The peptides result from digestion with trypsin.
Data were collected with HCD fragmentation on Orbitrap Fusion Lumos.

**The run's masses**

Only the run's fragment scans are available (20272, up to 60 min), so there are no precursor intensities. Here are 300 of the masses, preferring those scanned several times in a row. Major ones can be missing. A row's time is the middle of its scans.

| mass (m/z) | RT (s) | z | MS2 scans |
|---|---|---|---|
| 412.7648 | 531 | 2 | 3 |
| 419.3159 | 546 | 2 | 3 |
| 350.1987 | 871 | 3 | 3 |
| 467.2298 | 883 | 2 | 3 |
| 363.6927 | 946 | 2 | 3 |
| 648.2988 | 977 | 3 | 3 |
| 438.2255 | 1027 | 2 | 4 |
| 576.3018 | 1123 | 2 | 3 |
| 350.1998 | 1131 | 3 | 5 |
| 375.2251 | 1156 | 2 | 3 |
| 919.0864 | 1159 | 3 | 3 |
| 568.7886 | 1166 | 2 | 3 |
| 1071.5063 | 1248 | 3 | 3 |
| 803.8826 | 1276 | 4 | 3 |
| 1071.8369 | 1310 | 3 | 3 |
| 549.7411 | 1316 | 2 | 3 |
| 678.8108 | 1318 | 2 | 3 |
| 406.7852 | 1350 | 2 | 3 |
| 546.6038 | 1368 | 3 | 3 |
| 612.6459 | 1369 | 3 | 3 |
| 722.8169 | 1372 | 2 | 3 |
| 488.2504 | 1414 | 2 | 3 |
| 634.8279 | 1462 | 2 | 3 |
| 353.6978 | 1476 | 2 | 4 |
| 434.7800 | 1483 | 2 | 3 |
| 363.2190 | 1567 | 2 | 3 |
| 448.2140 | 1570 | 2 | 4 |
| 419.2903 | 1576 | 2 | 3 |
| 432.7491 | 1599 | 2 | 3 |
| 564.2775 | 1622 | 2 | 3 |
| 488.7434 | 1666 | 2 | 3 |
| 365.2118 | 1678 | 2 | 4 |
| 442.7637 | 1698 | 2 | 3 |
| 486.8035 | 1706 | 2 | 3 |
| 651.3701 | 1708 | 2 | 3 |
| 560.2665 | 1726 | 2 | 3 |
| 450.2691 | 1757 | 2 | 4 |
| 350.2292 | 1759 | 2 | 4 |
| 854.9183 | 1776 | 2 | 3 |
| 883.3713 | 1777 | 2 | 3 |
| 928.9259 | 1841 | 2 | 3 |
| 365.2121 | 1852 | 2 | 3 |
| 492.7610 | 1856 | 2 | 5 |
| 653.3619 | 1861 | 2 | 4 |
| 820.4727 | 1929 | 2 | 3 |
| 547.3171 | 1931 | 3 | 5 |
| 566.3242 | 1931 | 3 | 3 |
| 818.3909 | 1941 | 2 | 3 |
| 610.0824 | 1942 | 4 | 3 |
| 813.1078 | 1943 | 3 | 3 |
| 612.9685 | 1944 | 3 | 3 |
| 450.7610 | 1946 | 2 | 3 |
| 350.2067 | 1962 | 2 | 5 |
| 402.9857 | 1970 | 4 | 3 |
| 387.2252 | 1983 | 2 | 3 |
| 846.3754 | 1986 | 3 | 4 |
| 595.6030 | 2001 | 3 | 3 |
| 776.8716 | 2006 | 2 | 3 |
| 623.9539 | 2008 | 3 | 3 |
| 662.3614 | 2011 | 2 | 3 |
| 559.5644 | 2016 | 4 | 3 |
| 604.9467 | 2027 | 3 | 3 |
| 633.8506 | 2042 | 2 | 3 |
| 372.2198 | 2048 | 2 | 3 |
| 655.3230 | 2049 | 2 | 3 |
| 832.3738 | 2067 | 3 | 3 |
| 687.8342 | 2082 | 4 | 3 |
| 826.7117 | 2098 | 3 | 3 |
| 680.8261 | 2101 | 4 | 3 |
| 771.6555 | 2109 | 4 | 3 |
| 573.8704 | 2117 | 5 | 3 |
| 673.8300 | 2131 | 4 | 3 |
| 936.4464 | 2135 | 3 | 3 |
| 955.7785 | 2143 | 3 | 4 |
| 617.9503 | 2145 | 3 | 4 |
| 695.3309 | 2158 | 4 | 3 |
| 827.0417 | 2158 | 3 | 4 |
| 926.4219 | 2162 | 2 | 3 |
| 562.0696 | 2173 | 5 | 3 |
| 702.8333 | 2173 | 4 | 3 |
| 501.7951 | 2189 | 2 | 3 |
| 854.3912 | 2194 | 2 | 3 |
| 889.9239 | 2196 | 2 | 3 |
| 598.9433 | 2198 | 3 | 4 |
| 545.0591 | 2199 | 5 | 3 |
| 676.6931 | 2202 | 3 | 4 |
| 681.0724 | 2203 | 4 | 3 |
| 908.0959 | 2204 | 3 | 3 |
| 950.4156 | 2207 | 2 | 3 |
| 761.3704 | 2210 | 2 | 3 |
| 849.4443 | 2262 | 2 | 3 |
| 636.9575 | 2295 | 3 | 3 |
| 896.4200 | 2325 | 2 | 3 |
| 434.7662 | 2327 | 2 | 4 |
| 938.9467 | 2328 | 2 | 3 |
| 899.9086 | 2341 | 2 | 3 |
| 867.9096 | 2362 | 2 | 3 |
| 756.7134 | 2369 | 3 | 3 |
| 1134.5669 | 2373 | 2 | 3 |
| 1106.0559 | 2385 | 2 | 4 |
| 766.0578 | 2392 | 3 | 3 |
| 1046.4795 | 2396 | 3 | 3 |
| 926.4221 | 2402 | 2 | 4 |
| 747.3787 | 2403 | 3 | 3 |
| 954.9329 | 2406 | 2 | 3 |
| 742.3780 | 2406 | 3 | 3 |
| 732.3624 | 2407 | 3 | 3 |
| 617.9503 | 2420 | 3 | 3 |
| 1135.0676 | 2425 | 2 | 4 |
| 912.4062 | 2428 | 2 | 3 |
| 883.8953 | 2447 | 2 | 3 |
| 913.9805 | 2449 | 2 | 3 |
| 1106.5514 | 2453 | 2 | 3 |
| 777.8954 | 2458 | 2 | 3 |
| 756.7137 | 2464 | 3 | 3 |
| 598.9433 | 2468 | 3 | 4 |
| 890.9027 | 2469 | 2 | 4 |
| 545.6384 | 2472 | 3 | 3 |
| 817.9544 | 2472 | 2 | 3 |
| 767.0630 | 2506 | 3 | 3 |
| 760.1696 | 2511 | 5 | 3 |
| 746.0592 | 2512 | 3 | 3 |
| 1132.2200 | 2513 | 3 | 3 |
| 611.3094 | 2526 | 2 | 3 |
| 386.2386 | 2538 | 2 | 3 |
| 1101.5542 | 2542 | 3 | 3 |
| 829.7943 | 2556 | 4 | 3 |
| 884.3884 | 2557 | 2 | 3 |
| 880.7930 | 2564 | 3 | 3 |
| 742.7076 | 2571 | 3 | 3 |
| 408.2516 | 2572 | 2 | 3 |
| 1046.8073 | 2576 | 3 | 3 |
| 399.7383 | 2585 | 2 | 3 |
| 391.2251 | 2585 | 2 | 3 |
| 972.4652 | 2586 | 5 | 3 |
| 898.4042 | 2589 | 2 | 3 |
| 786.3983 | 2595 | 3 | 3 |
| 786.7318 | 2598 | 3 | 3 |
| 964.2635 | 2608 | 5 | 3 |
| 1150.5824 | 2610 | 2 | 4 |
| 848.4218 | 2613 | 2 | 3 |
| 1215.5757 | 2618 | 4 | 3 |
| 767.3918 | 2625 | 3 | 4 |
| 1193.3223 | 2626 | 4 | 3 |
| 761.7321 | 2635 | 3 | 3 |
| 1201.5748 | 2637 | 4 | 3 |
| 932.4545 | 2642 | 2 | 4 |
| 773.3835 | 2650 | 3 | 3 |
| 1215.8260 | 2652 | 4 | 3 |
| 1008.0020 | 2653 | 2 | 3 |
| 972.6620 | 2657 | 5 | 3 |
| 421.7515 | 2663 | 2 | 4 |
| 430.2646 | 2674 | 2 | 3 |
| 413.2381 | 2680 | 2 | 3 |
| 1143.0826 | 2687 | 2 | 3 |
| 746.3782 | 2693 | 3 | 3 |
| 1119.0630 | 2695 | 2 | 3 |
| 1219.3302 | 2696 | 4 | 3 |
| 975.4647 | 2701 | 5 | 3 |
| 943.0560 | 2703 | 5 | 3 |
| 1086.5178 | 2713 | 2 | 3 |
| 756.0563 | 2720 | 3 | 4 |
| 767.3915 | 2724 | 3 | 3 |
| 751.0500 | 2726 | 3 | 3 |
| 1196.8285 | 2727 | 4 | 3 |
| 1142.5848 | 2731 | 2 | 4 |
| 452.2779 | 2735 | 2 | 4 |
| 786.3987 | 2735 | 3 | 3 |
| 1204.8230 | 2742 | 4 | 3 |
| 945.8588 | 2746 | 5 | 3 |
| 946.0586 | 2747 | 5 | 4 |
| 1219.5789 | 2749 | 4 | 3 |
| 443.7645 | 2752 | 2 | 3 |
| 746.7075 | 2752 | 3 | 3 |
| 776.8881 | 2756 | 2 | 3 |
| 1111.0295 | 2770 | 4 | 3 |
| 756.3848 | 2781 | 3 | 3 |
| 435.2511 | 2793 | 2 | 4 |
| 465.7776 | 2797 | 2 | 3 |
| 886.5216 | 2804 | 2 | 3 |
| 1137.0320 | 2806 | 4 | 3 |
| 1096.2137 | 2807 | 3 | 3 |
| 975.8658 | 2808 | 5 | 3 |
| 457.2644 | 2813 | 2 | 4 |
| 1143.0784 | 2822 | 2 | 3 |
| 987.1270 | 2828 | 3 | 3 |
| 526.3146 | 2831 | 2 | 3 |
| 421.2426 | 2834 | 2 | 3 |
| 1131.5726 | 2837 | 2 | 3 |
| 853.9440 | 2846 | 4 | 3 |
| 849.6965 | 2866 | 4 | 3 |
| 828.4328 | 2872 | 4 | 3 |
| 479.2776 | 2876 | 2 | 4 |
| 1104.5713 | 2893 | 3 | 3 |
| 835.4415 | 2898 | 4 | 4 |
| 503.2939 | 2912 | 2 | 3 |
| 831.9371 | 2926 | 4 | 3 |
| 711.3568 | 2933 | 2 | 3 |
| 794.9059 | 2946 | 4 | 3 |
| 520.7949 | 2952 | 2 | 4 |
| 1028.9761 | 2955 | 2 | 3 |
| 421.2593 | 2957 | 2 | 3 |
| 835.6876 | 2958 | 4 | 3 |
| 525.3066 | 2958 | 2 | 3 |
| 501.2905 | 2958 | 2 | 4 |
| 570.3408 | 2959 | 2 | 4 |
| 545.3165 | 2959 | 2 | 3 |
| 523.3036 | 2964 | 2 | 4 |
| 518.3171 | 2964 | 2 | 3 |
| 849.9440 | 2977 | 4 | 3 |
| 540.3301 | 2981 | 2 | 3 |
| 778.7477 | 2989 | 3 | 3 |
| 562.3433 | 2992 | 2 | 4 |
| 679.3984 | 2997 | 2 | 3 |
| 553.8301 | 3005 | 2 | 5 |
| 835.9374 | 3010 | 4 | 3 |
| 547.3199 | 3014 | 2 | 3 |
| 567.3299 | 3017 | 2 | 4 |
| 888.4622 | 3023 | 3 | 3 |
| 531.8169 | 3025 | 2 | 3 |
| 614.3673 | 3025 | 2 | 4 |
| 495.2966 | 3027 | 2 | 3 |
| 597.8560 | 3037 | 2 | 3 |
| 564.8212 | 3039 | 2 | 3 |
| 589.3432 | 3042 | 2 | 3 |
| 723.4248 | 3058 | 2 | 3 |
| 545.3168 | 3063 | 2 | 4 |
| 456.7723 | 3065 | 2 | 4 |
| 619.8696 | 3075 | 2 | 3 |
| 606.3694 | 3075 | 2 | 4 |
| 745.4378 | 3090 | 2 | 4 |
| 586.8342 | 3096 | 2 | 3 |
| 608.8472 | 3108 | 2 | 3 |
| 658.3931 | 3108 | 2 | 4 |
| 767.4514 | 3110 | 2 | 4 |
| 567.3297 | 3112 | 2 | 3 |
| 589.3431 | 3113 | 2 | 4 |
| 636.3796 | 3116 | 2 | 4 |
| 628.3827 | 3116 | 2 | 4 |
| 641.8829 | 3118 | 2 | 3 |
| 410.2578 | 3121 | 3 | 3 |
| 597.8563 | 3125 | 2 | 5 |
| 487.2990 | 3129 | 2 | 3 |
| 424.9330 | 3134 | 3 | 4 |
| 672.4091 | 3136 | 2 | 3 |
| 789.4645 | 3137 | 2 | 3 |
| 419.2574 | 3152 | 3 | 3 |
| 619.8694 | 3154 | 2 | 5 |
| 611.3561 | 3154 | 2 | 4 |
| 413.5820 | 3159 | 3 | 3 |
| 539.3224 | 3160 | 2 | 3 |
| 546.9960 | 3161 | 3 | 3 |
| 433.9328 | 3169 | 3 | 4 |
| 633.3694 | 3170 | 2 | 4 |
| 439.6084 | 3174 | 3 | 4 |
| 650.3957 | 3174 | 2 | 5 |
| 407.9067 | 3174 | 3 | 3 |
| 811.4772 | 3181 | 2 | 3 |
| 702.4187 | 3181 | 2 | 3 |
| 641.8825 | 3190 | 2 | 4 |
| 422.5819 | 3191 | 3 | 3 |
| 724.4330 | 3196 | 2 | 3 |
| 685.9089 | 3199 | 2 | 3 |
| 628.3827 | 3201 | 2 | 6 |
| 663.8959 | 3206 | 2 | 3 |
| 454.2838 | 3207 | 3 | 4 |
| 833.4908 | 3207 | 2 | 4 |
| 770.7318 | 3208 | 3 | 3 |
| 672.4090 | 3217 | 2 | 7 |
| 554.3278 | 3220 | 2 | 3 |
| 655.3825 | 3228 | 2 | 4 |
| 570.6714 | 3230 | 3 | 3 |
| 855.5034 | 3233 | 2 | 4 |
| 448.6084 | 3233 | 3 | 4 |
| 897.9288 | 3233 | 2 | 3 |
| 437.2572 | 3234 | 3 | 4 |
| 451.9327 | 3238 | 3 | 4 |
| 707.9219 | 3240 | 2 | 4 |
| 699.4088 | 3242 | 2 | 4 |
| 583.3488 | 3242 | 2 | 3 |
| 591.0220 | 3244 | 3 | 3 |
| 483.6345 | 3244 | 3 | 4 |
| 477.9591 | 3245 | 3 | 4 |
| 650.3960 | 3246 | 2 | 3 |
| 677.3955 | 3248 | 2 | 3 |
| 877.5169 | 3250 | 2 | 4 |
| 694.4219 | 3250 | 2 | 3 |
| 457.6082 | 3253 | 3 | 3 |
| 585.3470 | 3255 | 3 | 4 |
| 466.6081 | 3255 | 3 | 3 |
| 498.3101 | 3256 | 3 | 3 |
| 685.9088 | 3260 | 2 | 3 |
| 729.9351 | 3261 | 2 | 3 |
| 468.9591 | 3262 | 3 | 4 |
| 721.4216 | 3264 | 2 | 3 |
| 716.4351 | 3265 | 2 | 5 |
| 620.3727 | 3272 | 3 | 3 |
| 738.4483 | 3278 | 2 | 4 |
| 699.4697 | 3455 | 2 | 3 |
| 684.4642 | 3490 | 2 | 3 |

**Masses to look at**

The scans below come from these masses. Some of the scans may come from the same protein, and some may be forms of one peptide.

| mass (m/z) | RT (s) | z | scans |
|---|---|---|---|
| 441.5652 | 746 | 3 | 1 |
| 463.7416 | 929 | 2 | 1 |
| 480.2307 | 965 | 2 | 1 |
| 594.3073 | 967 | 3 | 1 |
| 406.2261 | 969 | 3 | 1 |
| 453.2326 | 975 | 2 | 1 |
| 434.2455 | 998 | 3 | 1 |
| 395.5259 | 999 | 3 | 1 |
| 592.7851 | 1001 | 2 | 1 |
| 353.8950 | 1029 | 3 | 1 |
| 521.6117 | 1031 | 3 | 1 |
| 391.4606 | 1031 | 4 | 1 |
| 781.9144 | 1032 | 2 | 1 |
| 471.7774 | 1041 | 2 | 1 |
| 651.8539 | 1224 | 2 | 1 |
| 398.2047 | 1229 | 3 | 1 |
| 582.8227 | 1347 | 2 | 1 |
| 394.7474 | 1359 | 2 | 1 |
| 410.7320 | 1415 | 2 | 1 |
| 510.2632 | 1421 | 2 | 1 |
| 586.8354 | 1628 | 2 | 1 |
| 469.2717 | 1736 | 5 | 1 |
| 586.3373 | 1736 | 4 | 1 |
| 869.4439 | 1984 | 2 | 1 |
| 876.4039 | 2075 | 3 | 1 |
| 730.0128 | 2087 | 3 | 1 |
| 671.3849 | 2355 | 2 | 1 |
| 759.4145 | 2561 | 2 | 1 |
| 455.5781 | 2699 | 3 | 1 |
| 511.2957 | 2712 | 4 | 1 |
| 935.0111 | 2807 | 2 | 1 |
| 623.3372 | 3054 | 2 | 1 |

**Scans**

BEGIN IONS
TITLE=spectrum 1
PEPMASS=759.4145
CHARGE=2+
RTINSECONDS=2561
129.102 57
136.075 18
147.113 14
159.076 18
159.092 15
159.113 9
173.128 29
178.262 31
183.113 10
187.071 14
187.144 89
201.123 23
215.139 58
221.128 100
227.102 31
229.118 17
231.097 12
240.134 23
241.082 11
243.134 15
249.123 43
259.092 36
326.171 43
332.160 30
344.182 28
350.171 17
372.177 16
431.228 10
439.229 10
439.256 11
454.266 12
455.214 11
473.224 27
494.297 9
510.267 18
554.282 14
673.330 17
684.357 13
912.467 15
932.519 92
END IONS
Ions assigned:
- 129.102: y1-H2O
- 136.075: immonium Y
- 147.113: y1
- 187.144: a2
- 215.139: b2
- 240.134: int(PAA)
- 326.171: b3-H2O
- 344.182: b3
- 372.177: int(LEE)
- 439.229: int(PAAAQ)
- 455.214: b4-H2O
- 473.224: b4
- 494.297: y4
- 510.267: int(PAAAQA)
- 932.519: y9
Best match: TLEELPAAAQAYIK
Probability correct: 0.90
Other contenders: none close

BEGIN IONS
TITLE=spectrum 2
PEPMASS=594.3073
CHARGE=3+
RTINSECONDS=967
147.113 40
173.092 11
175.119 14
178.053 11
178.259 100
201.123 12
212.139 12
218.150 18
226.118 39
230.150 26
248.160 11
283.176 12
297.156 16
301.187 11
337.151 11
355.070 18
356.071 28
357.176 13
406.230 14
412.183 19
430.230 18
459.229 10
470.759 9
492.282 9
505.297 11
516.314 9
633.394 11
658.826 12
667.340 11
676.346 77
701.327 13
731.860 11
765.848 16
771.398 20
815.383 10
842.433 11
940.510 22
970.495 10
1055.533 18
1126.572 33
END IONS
Ions assigned:
- 147.113: y1
- 201.123: int(VT)
- 212.139: b2-H2O
- 226.118: int(PQ)
- 230.150: b2
- 248.160: y2
- 283.176: b3-H2O
- 297.156: int(PQA)
- 301.187: b3
- 406.230: y4
- 412.183: int(PQAD)
- 430.230: b4
- 470.759: y9 2+
- 492.282: int(YKVT)
- 505.297: y5
- 633.394: y6
- 667.340: y13-H2O 2+
- 676.346: y13 2+
- 731.860: y14-H2O 2+
- 940.510: y9
- 1055.533: y10
- 1126.572: y11
Best match: TKAEPQADGSYKVTGTK
Probability correct: 0.99
Other contenders: none close

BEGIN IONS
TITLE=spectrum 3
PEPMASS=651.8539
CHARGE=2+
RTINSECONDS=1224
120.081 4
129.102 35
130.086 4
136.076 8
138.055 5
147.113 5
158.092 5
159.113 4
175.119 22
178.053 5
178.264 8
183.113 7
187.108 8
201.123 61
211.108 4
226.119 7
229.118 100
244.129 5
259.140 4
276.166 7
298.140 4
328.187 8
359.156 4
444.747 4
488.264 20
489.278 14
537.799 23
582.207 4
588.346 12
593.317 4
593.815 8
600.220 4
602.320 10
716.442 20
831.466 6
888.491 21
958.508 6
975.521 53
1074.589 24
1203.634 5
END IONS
Ions assigned:
- 158.092: y1-NH3
- 159.113: int(VS-CO)
- 175.119: y1
- 187.108: int(VS)
- 201.123: a2
- 211.108: b2-H2O
- 229.118: b2
- 244.129: int(DK)
- 259.140: y2-NH3
- 276.166: y2
- 328.187: b3
- 359.156: int(VSGD)
- 444.747: y8 2+
- 488.264: y9 2+
- 489.278: y4
- 537.799: y10 2+
- 588.346: y5
- 593.317: y11-H2O 2+
- 602.320: y11 2+
- 716.442: y6
- 831.466: y7
- 888.491: y8
- 975.521: y9
- 1074.589: y10
- 1203.634: y11
Best match: VEVSGDKVNVTR
Probability correct: 0.99
Other contenders: none close

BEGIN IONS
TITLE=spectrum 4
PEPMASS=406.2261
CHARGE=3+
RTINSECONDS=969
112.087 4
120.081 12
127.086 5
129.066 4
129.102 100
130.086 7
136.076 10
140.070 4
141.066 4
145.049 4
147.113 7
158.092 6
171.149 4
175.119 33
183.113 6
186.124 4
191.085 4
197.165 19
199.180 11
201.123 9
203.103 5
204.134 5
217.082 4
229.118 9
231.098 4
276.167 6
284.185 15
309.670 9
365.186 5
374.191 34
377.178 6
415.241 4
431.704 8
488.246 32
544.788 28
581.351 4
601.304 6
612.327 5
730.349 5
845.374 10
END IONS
Ions assigned:
- 112.087: immonium R-NH3
- 158.092: y1-NH3
- 175.119: y1
- 201.123: int(LD-CO)
- 229.118: int(LD)
- 276.167: y2
- 309.670: y5 2+
- 365.186: y6-H2O 2+
- 374.191: y6 2+
- 415.241: y3-NH3
- 431.704: y7 2+
- 488.246: y8 2+
- 544.788: y9 2+
- 601.304: y5-NH3
- 730.349: y6-NH3
- 845.374: y7-NH3
Best match: KILDEGERTR
Probability correct: 0.99
Other contenders: none close

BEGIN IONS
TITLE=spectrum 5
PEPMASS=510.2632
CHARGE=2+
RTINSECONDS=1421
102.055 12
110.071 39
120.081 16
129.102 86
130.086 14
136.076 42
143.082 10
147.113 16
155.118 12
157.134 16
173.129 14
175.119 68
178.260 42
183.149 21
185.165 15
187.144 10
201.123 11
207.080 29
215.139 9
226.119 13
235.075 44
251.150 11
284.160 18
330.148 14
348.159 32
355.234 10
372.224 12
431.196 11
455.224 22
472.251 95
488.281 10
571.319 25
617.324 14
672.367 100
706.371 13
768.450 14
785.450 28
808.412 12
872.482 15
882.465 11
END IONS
Ions assigned:
- 102.055: immonium E
- 173.129: int(SI-CO)
- 175.119: y1
- 187.144: int(IT-CO)
- 201.123: int(SI)
- 207.080: a2
- 215.139: int(IT)
- 235.075: b2
- 284.160: b3-CH4SO
- 330.148: b3-H2O
- 348.159: b3
- 431.196: b4-H2O
- 455.224: y4-NH3
- 472.251: y4
- 571.319: y5
- 672.367: y6
- 785.450: y7
- 872.482: y8
Best match: M[+15.9949]SITVPAER
Probability correct: 0.99
Other contenders: none close

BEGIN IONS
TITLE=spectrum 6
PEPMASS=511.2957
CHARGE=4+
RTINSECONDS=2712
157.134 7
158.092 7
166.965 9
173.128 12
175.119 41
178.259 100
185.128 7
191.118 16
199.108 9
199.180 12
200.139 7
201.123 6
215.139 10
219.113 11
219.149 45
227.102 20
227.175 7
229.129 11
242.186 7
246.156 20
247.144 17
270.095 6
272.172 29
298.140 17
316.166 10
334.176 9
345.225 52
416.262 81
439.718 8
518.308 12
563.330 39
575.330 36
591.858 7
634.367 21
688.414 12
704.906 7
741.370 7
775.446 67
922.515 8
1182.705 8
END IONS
Ions assigned:
- 157.134: a2
- 158.092: y1-NH3
- 175.119: y1
- 185.128: b2
- 229.129: y2-NH3
- 246.156: y2
- 298.140: int(PEA)
- 345.225: y3
- 416.262: y4
- 563.330: y5
- 591.858: b11 2+
- 634.367: y6
- 704.906: b13 2+
- 1182.705: b11
Best match: IAKGETLDKLLPEAFAVAR
Probability correct: 0.90
Other contenders: none close

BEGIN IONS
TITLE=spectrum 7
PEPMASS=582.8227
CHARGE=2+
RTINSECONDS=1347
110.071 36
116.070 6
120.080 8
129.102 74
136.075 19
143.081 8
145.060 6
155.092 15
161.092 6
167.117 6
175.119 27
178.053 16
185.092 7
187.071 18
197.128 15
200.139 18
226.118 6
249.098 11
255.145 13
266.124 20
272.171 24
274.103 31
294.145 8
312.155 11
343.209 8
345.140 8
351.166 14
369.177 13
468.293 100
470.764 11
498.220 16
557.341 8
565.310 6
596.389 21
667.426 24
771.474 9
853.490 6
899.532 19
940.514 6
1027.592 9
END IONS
Ions assigned:
- 145.060: int(SG)
- 175.119: y1
- 187.071: int(GE)
- 197.128: a2
- 200.139: int(AK)
- 255.145: y2-NH3
- 272.171: y2
- 274.103: int(SGE)
- 294.145: b3-H2O
- 312.155: b3
- 345.140: int(SGEA)
- 351.166: b4-H2O
- 369.177: b4
- 468.293: y4
- 470.764: y9 2+
- 498.220: b5
- 596.389: y5
- 667.426: y6
- 853.490: y8
- 940.514: y9
Best match: [-17.0265]-QISGEAKPVPR
Probability correct: 0.99
Other contenders: none close
Apparently also in the isolation window: HQQTITIPAR, charge 2, m/z 582.83; its peaks: b2 266.124, y3 343.209, y5 557.341, y7 771.474, y8 899.532, y9 1027.592

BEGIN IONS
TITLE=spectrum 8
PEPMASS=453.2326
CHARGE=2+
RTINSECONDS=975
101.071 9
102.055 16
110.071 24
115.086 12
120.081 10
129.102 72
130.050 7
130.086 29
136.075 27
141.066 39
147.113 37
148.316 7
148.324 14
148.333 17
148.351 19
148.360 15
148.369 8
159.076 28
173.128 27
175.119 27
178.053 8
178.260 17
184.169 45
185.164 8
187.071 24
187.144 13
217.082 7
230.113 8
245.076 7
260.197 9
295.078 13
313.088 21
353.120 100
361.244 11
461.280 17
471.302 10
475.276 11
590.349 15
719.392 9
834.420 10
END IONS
Ions assigned:
- 101.071: immonium Q
- 102.055: immonium E
- 129.102: y1-H2O
- 130.086: y1-NH3
- 147.113: y1
- 159.076: a2
- 187.071: b2
- 260.197: y2
- 361.244: y3
- 590.349: y5
- 719.392: y6
- 834.420: y7
Best match: ADETQTLK
Probability correct: 0.95
Other contenders: none close

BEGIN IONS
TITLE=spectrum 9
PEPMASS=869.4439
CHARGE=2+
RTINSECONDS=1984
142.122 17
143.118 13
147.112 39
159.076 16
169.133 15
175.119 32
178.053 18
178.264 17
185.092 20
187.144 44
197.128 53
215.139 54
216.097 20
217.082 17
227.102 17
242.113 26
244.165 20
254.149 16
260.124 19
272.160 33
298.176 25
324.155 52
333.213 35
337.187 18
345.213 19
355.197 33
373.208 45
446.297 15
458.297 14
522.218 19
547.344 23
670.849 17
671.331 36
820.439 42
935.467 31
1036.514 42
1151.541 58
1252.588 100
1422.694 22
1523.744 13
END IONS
Ions assigned:
- 147.112: y1
- 159.076: int(TG)
- 187.144: a2
- 197.128: b2-H2O
- 215.139: b2
- 217.082: int(TD)
- 242.113: int(TTG-H2O)
- 254.149: int(TGL-H2O)
- 260.124: int(TTG)
- 272.160: int(TGL)
- 298.176: b3-H2O
- 333.213: y3
- 345.213: a4
- 355.197: b4-H2O
- 373.208: b4
- 446.297: y4
- 547.344: y5
- 820.439: y8
- 935.467: y9
- 1036.514: y10
- 1151.541: y11
- 1252.588: y12
- 1422.694: y14
- 1523.744: y15
Best match: ITTGLTDTDGSETLSVK
Probability correct: 0.99
Other contenders: none close

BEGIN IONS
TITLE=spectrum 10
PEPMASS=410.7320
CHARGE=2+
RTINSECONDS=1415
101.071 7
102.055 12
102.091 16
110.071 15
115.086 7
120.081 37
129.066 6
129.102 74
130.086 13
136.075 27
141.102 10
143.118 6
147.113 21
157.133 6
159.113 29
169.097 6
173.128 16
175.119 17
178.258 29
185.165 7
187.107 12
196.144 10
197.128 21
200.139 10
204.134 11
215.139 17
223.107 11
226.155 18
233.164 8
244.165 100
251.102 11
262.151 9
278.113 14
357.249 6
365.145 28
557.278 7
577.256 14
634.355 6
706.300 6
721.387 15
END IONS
Ions assigned:
- 129.102: y1-H2O
- 130.086: y1-NH3
- 136.075: immonium Y
- 147.113: y1
- 159.113: a2
- 169.097: b2-H2O
- 187.107: b2
- 226.155: y2-H2O
- 244.165: y2
- 357.249: y3
- 365.145: int(SYN)
- 634.355: y5
- 721.387: y6
Best match: VSYNIPK
Probability correct: 0.90
Other contenders: none close

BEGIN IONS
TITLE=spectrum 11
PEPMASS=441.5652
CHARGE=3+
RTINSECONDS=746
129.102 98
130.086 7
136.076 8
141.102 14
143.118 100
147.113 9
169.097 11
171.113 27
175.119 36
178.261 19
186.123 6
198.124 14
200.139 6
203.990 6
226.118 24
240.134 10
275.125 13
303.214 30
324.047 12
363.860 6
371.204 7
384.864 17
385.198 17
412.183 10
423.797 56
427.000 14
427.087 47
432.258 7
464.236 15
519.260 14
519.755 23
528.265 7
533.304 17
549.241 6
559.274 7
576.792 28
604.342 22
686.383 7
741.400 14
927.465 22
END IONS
Ions assigned:
- 143.118: a2
- 171.113: b2
- 175.119: y1
- 198.124: int(PQ-CO)
- 226.118: int(PQ)
- 303.214: y2
- 371.204: y6 2+
- 384.864: y10 3+
- 385.198: y10 3+ iso1
- 412.183: int(PQGE)
- 432.258: y3
- 464.236: y8 2+
- 519.260: y9-H2O 2+
- 519.755: y9-NH3 2+
- 528.265: y9 2+
- 533.304: y4
- 549.241: int(PQGEH)
- 576.792: y10 2+
- 604.342: y5
- 741.400: y6
- 927.465: y8
Best match: AVPQGEHATEKR
Probability correct: 0.99
Other contenders: none close

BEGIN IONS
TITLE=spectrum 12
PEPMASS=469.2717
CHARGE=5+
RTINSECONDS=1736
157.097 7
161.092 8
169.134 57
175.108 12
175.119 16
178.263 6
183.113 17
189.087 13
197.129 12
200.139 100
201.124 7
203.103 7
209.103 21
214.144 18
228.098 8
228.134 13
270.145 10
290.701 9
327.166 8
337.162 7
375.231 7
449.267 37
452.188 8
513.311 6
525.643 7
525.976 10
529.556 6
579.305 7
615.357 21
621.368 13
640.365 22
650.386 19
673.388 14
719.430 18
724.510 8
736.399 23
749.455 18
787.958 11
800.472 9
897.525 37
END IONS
Ions assigned:
- 157.097: int(VG)
- 161.092: int(ST-CO)
- 169.134: int(PV-CO)
- 175.119: y1
- 183.113: int(TV-H2O)
- 189.087: int(ST)
- 197.129: int(PV)
- 200.139: a2
- 201.124: int(TV)
- 228.134: b2
- 449.267: y9 2+
- 513.311: y10 2+
- 525.643: y15 3+
- 525.976: y15 3+ iso1
- 615.357: y6
- 640.365: y19 3+
- 673.388: y20 3+
- 719.430: y14 2+
- 787.958: y15 2+
- 800.472: y8
- 897.525: y9
Best match: NIPVGSTVHGIELKPGKGAQIAR
Probability correct: 0.99
Other contenders: none close

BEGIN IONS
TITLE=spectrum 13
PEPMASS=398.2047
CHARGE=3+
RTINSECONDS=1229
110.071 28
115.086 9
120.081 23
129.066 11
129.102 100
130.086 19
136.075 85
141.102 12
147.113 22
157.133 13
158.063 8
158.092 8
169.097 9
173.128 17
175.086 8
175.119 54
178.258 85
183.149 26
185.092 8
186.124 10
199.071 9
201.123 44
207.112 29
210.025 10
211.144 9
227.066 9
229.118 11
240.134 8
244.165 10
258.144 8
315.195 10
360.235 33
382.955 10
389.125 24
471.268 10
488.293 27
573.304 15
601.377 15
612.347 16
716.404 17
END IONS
Ions assigned:
- 158.092: y1-NH3
- 175.119: y1
- 185.092: b2-CH4SO
- 360.235: y3
- 471.268: y4-NH3
- 488.293: y4
- 601.377: y5
- 716.404: y6
Best match: M[+15.9949]TDLDLQGKR
Probability correct: 0.99
Other contenders: none close

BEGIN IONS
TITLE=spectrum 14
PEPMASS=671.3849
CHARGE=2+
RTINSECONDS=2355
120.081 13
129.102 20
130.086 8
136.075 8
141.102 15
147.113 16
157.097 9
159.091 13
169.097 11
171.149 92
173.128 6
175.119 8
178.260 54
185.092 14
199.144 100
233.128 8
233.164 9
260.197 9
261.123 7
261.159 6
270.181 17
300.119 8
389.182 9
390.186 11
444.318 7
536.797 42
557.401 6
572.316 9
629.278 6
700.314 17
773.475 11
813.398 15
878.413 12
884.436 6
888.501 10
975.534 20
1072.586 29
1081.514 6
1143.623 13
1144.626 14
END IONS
Ions assigned:
- 129.102: y1-H2O
- 130.086: y1-NH3
- 141.102: int(AP-CO)
- 147.113: y1
- 157.097: int(PS-CO)
- 169.097: int(AP)
- 171.149: a2
- 185.092: int(PS)
- 199.144: b2
- 260.197: y2
- 270.181: b3
- 300.119: int(PSD)
- 444.318: y4
- 536.797: y10 2+
- 557.401: y5
- 572.316: y11 2+
- 629.278: int(PSDSEL)
- 773.475: y7
- 888.501: y8
- 975.534: y9
- 1072.586: y10
- 1143.623: y11
- 1144.626: y11 iso1
Best match: VVAPSDSELALIK
Probability correct: 0.99
Other contenders: none close

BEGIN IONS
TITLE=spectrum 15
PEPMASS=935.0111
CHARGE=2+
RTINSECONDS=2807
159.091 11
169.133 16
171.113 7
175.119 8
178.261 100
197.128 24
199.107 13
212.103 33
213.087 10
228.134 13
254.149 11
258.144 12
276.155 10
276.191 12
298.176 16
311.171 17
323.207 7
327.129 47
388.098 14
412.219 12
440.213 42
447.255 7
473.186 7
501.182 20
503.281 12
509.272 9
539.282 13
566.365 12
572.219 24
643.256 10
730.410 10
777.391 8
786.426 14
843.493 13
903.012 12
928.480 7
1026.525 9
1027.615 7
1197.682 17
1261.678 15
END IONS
Ions assigned:
- 169.133: a2
- 197.128: b2
- 258.144: y2-H2O
- 276.155: y2
- 298.176: b3
- 311.171: int(PNV)
- 412.219: int(TPNV)
- 503.281: y4
- 509.272: b5
- 730.410: y6
- 786.426: y14 2+
- 843.493: y7
- 903.012: p-CH4SO 2+
- 1026.525: b10
- 1027.615: y9
- 1197.682: y11-CH4SO
- 1261.678: y11
Best match: VPTPNVSM[+15.9949]AILNLNLEK
Probability correct: 0.99
Other contenders: none close

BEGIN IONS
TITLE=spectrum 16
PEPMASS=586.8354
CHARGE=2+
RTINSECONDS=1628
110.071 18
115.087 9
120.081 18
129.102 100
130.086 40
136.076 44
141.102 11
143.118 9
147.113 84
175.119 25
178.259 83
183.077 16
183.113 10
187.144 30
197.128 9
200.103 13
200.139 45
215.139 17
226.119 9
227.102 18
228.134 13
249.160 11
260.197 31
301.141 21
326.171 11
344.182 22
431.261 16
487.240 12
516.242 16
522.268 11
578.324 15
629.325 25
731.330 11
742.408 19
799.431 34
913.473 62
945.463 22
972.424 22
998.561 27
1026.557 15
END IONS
Ions assigned:
- 129.102: y1-H2O
- 130.086: y1-NH3
- 147.113: y1
- 260.197: y2
- 431.261: y4
- 516.242: b4
- 578.324: p-NH3 2+
- 629.325: b5
- 742.408: b6
- 799.431: b7
- 913.473: b8
- 998.561: a9
- 1026.557: b9
Best match: RTEEILGNLK
Probability correct: 0.99
Other contenders: none close

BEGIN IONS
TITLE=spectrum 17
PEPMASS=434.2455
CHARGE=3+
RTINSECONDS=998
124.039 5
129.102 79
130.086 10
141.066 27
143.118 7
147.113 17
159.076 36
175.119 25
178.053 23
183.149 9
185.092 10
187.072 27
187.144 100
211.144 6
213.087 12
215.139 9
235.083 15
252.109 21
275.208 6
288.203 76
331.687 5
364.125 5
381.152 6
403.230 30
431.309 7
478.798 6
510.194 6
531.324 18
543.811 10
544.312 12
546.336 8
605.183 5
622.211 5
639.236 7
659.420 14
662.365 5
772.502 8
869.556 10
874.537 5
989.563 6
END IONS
Ions assigned:
- 159.076: a2
- 175.119: y1
- 187.072: b2
- 431.309: y3
- 478.798: y8 2+
- 546.336: y4
- 659.420: y5
- 772.502: y6
- 869.556: y7
Best match: GEASSPLIDKKR
Probability correct: 0.99
Other contenders: none close
Apparently also in the isolation window: NHEEEMKDLR, charge 3, m/z 434.20; its peaks: b2 252.109, y2 288.203, b3 381.152, y3 403.230, b4 510.194, y4 531.324, b5 639.236, y5 662.365

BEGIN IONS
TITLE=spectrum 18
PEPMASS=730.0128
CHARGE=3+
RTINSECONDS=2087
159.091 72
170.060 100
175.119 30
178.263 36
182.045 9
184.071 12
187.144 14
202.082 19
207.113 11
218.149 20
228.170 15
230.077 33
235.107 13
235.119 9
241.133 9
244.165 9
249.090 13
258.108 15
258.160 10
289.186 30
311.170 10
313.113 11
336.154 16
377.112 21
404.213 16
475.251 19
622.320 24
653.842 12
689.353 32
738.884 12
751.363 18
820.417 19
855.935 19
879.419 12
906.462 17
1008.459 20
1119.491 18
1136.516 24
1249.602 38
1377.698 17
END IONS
Ions assigned:
- 202.082: a2
- 207.113: int(AY-CO)
- 218.149: y2
- 228.170: int(VK)
- 230.077: b2
- 235.107: int(AY)
- 249.090: int(M[+15.9949]T)
- 258.108: int(QE)
- 289.186: y3
- 313.113: b3-CH4SO
- 336.154: int(TAY)
- 377.112: b3
- 404.213: y4
- 475.251: y5
- 622.320: y6
- 689.353: y12 2+
- 738.884: y13 2+
- 751.363: y7
- 820.417: y14 2+
- 855.935: y15 2+
- 879.419: y8
- 906.462: y16 2+
- 1008.459: y9
- 1119.491: y10-NH3
- 1136.516: y10
- 1249.602: y11
- 1377.698: y12
Best match: NDM[+15.9949]TAYVKLQEQEFADAAK
Probability correct: 0.99
Other contenders: none close

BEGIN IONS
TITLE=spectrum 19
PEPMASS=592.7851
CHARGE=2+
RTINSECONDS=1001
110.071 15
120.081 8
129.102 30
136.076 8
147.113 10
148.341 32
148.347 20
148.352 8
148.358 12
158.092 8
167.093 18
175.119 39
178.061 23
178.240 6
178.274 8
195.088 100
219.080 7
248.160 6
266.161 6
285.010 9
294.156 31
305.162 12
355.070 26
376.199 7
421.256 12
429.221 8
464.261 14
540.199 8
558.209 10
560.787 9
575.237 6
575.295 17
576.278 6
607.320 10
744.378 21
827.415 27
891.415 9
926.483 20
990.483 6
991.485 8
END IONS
Ions assigned:
- 110.071: immonium H
- 120.081: immonium F
- 158.092: y1-NH3
- 167.093: a2
- 175.119: y1
- 195.088: b2
- 266.161: a3
- 294.156: b3
- 421.256: y3
- 560.787: p-CH4SO 2+
- 607.320: y5
- 744.378: y6
- 827.415: y7-CH4SO
- 891.415: y7
- 926.483: y8-CH4SO
- 990.483: y8
- 991.485: y8 iso1
Best match: GHVM[+15.9949]HADFVR
Probability correct: 0.99
Other contenders: none close

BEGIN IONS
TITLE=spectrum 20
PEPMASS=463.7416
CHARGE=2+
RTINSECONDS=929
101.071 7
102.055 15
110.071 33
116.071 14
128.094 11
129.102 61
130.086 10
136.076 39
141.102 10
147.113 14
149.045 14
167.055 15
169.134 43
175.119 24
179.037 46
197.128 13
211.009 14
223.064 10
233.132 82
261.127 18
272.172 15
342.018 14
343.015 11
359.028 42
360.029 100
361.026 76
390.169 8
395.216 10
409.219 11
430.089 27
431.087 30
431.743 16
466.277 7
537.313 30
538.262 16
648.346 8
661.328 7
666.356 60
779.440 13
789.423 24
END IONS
Ions assigned:
- 102.055: immonium E
- 129.102: y1-H2O
- 130.086: y1-NH3
- 136.076: immonium Y
- 147.113: y1
- 197.128: b2-CH4SO
- 233.132: a2
- 261.127: b2
- 390.169: b3
- 431.743: p-CH4SO 2+
- 466.277: y3
- 537.313: y4
- 648.346: y5-H2O
- 666.356: y5
- 779.440: y6
Best match: M[+15.9949]LEAYRK
Probability correct: 0.99
Other contenders: none close

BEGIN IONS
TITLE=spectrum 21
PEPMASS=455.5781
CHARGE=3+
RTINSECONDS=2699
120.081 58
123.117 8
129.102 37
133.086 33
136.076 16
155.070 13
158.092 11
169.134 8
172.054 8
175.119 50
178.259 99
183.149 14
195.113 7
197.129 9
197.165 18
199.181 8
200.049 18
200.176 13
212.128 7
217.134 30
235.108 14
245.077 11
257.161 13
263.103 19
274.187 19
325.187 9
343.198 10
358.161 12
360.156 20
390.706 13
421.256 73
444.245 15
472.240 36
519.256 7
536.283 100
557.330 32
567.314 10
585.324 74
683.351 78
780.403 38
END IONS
Ions assigned:
- 120.081: immonium F
- 158.092: y1-NH3
- 175.119: y1
- 200.176: a2
- 235.108: int(FD-CO)
- 245.077: int(DE)
- 257.161: y2-NH3
- 263.103: int(FD)
- 274.187: y2
- 325.187: b3-H2O
- 343.198: b3
- 358.161: int(DEL)
- 360.156: int(PFD)
- 390.706: y6 2+
- 421.256: y3
- 444.245: a4
- 472.240: b4
- 519.256: y4-NH3
- 536.283: y4
- 557.330: a5
- 567.314: b5-H2O
- 585.324: b5
- 683.351: y5
- 780.403: y6
Best match: KVDELPFDFVR
Probability correct: 0.99
Other contenders: none close

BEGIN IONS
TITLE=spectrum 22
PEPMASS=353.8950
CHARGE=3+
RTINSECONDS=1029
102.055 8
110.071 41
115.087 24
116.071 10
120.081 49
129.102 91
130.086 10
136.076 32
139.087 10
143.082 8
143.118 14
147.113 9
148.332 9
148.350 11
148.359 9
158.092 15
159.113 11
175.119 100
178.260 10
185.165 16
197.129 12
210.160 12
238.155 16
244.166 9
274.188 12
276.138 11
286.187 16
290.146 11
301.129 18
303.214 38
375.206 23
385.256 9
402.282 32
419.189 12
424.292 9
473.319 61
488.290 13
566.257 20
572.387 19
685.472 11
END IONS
Ions assigned:
- 158.092: y1-NH3
- 175.119: y1
- 276.138: b2
- 286.187: y2-NH3
- 303.214: y2
- 375.206: b3
- 385.256: y3-NH3
- 402.282: y3
- 424.292: b4-CH4SO
- 473.319: y4
- 488.290: b4
- 572.387: y5
- 685.472: y6
Best match: M[+15.9949]KVLVAVKR
Probability correct: 0.98
Other contenders: none close

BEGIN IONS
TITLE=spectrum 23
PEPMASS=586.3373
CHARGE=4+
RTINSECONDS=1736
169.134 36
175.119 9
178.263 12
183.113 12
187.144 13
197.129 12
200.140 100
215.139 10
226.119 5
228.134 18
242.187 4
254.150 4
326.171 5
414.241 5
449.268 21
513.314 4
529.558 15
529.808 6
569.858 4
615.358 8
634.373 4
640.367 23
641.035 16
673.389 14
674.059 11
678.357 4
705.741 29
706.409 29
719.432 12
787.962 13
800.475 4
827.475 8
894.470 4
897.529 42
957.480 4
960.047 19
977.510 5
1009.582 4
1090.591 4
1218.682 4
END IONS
Same neutral mass as scan 12, in a different charge state and at about the same time. Recurring here: that scan's y8, y9, y9 2+, y10 2+, y14 2+, y15 2+, y19 3+ and y20 3+.
Ions assigned:
- 169.134: int(PV-CO)
- 175.119: y1
- 197.129: int(PV)
- 200.140: a2
- 228.134: b2
- 242.187: int(LK)
- 254.150: int(PVG)
- 449.268: y9 2+
- 513.314: y10 2+
- 529.558: y21 4+
- 529.808: y21 4+ iso1
- 569.858: y11 2+
- 615.358: y6
- 634.373: y12 2+
- 640.367: y19 3+
- 673.389: y20 3+
- 705.741: y21 3+
- 719.432: y14 2+
- 787.962: y15 2+
- 800.475: y8
- 897.529: y9
- 960.047: y19 2+
- 1009.582: y20 2+
Best match: NIPVGSTVHGIELKPGKGAQIAR
Probability correct: 0.99
Other contenders: none close

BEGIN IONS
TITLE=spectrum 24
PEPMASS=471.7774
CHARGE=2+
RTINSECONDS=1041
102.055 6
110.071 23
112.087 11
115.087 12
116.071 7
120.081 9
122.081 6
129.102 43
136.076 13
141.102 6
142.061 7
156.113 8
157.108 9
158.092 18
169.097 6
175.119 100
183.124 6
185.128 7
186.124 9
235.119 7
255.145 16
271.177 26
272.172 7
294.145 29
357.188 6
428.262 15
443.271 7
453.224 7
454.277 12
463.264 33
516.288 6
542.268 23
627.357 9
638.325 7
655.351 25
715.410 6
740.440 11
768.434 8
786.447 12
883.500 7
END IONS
Ions assigned:
- 102.055: immonium E
- 112.087: immonium R-NH3
- 157.108: y1-H2O
- 158.092: y1-NH3
- 175.119: y1
- 185.128: int(AI)
- 271.177: y2-NH3
- 357.188: b3
- 453.224: b4-H2O
- 463.264: p-NH3 2+
- 542.268: b5
- 627.357: a6
- 638.325: b6-NH3
- 655.351: b6
- 715.410: y6
- 740.440: a7
- 768.434: b7
- 786.447: y7
Best match: RAENAIIR
Probability correct: 0.99
Other contenders: none close

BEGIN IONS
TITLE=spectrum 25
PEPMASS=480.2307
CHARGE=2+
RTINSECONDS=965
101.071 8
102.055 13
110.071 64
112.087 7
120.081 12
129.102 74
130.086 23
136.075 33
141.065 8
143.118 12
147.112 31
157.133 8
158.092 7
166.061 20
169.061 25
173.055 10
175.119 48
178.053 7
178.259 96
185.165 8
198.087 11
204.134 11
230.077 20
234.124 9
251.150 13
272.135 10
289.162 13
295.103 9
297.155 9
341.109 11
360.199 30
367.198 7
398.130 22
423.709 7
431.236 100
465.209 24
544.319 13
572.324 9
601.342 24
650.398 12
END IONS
Ions assigned:
- 102.055: a1
- 112.087: immonium R-NH3
- 158.092: y1-NH3
- 169.061: b2-H2O
- 175.119: y1
- 230.077: int(GGD)
- 272.135: y2-NH3
- 289.162: y2
- 341.109: b4-H2O
- 360.199: y3
- 398.130: b5-H2O
- 431.236: y4
- 544.319: y5
- 601.342: y6
Best match: EGGDGIAANR
Probability correct: 0.99
Other contenders: none close

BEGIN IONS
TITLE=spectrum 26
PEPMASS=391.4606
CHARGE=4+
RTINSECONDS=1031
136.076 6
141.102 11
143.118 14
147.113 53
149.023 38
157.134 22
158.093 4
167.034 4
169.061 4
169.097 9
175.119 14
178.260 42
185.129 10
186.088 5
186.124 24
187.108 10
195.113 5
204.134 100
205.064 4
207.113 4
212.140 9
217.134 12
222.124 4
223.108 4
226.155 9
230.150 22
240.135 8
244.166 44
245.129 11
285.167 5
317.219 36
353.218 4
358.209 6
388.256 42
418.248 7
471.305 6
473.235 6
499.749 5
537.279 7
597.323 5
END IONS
Ions assigned:
- 147.113: y1
- 157.134: int(IA-CO)
- 185.129: int(IA)
- 186.124: y2-H2O
- 187.108: y2-NH3
- 204.134: y2
- 205.064: int(M[+15.9949]G)
- 212.140: b2-H2O
- 230.150: b2
- 317.219: y3
- 358.209: b3
- 388.256: y4
- 473.235: b4
Best match: TKQDQEKM[+15.9949]GIALGK
Probability correct: 0.99
Other contenders: none close

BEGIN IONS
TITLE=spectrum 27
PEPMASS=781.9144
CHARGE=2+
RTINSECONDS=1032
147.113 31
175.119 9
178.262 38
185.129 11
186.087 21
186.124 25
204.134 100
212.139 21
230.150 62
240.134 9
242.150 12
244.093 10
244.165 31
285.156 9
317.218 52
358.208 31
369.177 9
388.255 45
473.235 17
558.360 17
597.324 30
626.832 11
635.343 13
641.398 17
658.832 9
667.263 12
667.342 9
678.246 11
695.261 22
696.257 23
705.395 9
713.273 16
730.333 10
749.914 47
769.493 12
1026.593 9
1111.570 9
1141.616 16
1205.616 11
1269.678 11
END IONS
The same neutral mass as scan 26, in a different charge state and at about the same time. The peaks in common include that scan's b2, b3, b4, y1, y2, y3 and y4.
Ions assigned:
- 147.113: y1
- 185.129: int(IA)
- 186.124: y2-H2O
- 204.134: y2
- 212.139: b2-H2O
- 230.150: b2
- 242.150: int(GIA)
- 244.093: int(QD)
- 317.218: y3
- 358.208: b3
- 388.255: y4
- 473.235: b4
- 558.360: y6
- 635.343: y12-CH4SO 2+
- 641.398: y7-CH4SO
- 658.832: y12-NH3 2+
- 667.342: y12 2+
- 705.395: y7
- 730.333: b6
- 749.914: p-CH4SO 2+
- 769.493: y8-CH4SO
- 1026.593: y10-CH4SO
- 1111.570: b10-CH4SO
- 1141.616: y11-CH4SO
- 1205.616: y11
- 1269.678: y12-CH4SO
Best match: TKQDQEKM[+15.9949]GIALGK
Probability correct: 0.99
Other contenders: none close

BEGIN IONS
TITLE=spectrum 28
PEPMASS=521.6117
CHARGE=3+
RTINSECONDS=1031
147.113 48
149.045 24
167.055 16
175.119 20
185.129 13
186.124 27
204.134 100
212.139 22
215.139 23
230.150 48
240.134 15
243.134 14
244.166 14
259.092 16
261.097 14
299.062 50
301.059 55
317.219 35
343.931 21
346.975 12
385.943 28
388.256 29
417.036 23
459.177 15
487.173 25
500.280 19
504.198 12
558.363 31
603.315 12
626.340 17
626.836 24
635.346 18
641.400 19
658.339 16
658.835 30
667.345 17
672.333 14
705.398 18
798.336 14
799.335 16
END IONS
The same neutral mass as scan 26, in a different charge state and at about the same time. Shared peaks include scan 26's b2, y1, y2, y3 and y4.
Ions assigned:
- 147.113: y1
- 185.129: int(IA)
- 186.124: y2-H2O
- 204.134: y2
- 212.139: b2-H2O
- 230.150: b2
- 317.219: y3
- 388.256: y4
- 500.280: p-CH4SO 3+
- 558.363: y6
- 603.315: y11 2+
- 635.346: y12-CH4SO 2+
- 641.400: y7-CH4SO
- 658.339: y12-H2O 2+
- 658.835: y12-NH3 2+
- 667.345: y12 2+
- 705.398: y7
Best match: TKQDQEKM[+15.9949]GIALGK
Probability correct: 0.99
Other contenders: none close

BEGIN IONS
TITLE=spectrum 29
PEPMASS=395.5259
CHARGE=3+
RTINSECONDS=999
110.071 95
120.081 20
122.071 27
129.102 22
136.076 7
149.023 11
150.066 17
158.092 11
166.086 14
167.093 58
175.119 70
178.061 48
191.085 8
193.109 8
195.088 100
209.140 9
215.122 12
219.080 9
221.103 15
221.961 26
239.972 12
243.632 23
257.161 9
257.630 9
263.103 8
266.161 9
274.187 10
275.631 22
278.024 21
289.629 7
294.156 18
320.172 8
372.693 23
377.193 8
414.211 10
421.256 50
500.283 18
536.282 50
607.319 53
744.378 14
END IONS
The same neutral mass as scan 19, in a different charge state and at about the same time. Shared peaks include scan 19's b2, b3, y1, y3, y5 and y6.
Ions assigned:
- 110.071: immonium H
- 120.081: immonium F
- 158.092: y1-NH3
- 167.093: a2
- 175.119: y1
- 195.088: b2
- 257.161: y2-NH3
- 263.103: int(DF)
- 266.161: a3
- 274.187: y2
- 289.629: b5 2+
- 294.156: b3
- 372.693: y6 2+
- 377.193: b4-CH4SO
- 421.256: y3
- 536.282: y4
- 607.319: y5
- 744.378: y6
Best match: GHVM[+15.9949]HADFVR
Probability correct: 0.99
Other contenders: none close

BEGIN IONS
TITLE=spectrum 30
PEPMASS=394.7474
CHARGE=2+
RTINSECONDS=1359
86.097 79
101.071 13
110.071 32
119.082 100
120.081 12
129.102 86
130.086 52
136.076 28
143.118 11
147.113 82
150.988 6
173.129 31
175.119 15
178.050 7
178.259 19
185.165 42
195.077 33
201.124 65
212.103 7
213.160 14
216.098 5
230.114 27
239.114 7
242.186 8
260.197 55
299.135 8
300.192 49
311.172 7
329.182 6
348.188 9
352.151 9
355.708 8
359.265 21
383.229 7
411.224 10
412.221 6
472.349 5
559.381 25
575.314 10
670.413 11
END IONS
Ions assigned:
- 86.097: immonium L/I
- 101.071: immonium Q
- 129.102: y1-H2O
- 130.086: y1-NH3
- 147.113: y1
- 212.103: b2-H2O
- 230.114: b2
- 242.186: y2-H2O
- 260.197: y2
- 299.135: b3-H2O
- 300.192: int(SIV)
- 311.172: int(QSI-H2O)
- 329.182: int(QSI)
- 359.265: y3
- 412.221: b4-H2O
- 472.349: y4
- 559.381: y5
- 670.413: y6-NH3
Best match: TQSIVIK
Probability correct: 0.99
Other contenders: none close

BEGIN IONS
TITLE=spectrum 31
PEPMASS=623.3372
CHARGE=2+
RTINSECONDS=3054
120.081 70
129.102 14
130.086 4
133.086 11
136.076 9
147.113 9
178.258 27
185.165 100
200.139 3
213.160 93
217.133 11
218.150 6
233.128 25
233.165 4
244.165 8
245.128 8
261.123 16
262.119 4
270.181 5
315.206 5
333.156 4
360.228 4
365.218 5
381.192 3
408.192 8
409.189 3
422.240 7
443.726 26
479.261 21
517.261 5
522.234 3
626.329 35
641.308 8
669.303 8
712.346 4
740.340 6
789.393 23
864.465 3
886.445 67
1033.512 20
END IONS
Ions assigned:
- 120.081: immonium F
- 129.102: y1-H2O
- 130.086: y1-NH3
- 136.076: immonium Y
- 147.113: y1
- 185.165: a2
- 200.139: y2-H2O
- 213.160: b2
- 217.133: int(FP-CO)
- 218.150: y2
- 233.128: int(PY-CO)
- 245.128: int(FP)
- 261.123: int(PY)
- 262.119: int(FGG)
- 333.156: int(GGFA)
- 360.228: b3
- 365.218: y3
- 408.192: int(FPY)
- 409.189: int(FGGF)
- 422.240: y4
- 443.726: y8 2+
- 479.261: y5
- 517.261: y9 2+
- 522.234: int(PYFGG)
- 626.329: y6
- 669.303: int(PYFGGF)
- 789.393: y7
- 886.445: y8
- 1033.512: y9
Best match: VLFPYFGGFAK
Probability correct: 0.99
Other contenders: none close

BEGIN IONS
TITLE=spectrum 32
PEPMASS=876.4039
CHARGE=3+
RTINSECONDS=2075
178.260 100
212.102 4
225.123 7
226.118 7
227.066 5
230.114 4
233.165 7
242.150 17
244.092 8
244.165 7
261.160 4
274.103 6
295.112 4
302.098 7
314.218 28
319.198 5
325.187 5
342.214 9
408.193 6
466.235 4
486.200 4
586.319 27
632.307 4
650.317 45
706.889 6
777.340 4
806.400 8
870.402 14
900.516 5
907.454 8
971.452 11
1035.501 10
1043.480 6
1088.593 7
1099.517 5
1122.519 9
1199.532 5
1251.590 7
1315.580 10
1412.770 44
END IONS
Ions assigned:
- 212.102: int(GAT-H2O)
- 225.123: b2-NH3
- 230.114: int(GAT)
- 242.150: b2
- 274.103: int(SEG)
- 302.098: int(DGE)
- 319.198: y3
- 408.193: int(M[+15.9949]FI)
- 466.235: y4
- 586.319: y6-CH4SO
- 632.307: y6-H2O
- 650.317: y6
- 777.340: b7
- 806.400: y8-CH4SO
- 870.402: y8
- 907.454: y9-CH4SO
- 971.452: y9
- 1099.517: y11
- 1199.532: b10
- 1251.590: y13-CH4SO
- 1315.580: y13
Best match: IQDGEYAKM[+15.9949]FISEGATGYPSM[+15.9949]TAK
Probability correct: 0.90
Other contenders: none close

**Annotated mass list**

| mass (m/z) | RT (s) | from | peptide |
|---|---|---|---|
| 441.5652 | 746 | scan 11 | AVPQGEHATEKR |
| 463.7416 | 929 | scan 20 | M[+15.9949]LEAYRK |
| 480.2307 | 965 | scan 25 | EGGDGIAANR |
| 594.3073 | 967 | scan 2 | TKAEPQADGSYKVTGTK |
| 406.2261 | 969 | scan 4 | KILDEGERTR |
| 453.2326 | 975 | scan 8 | ADETQTLK |
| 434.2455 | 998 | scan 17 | GEASSPLIDKKR |
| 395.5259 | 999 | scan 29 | GHVM[+15.9949]HADFVR |
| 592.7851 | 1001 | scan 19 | GHVM[+15.9949]HADFVR |
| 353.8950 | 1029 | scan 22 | M[+15.9949]KVLVAVKR |
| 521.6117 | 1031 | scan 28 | TKQDQEKM[+15.9949]GIALGK |
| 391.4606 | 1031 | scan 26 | TKQDQEKM[+15.9949]GIALGK |
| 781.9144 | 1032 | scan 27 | TKQDQEKM[+15.9949]GIALGK |
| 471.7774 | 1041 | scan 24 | RAENAIIR |
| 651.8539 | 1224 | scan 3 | VEVSGDKVNVTR |
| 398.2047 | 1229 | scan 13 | M[+15.9949]TDLDLQGKR |
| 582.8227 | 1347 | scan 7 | [-17.0265]-QISGEAKPVPR |
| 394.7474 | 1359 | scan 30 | TQSIVIK |
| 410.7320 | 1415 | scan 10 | VSYNIPK |
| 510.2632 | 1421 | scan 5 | M[+15.9949]SITVPAER |
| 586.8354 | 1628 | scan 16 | RTEEILGNLK |
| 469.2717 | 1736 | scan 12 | NIPVGSTVHGIELKPGKGAQIAR |
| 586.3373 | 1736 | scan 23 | NIPVGSTVHGIELKPGKGAQIAR |
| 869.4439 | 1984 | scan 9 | ITTGLTDTDGSETLSVK |
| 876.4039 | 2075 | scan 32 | IQDGEYAKM[+15.9949]FISEGATGYPSM[+15.9949]TAK |
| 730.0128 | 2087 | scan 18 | NDM[+15.9949]TAYVKLQEQEFADAAK |
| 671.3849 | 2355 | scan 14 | VVAPSDSELALIK |
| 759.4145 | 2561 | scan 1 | TLEELPAAAQAYIK |
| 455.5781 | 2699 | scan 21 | KVDELPFDFVR |
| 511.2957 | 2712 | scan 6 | IAKGETLDKLLPEAFAVAR |
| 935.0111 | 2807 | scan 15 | VPTPNVSM[+15.9949]AILNLNLEK |
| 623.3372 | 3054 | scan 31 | VLFPYFGGFAK |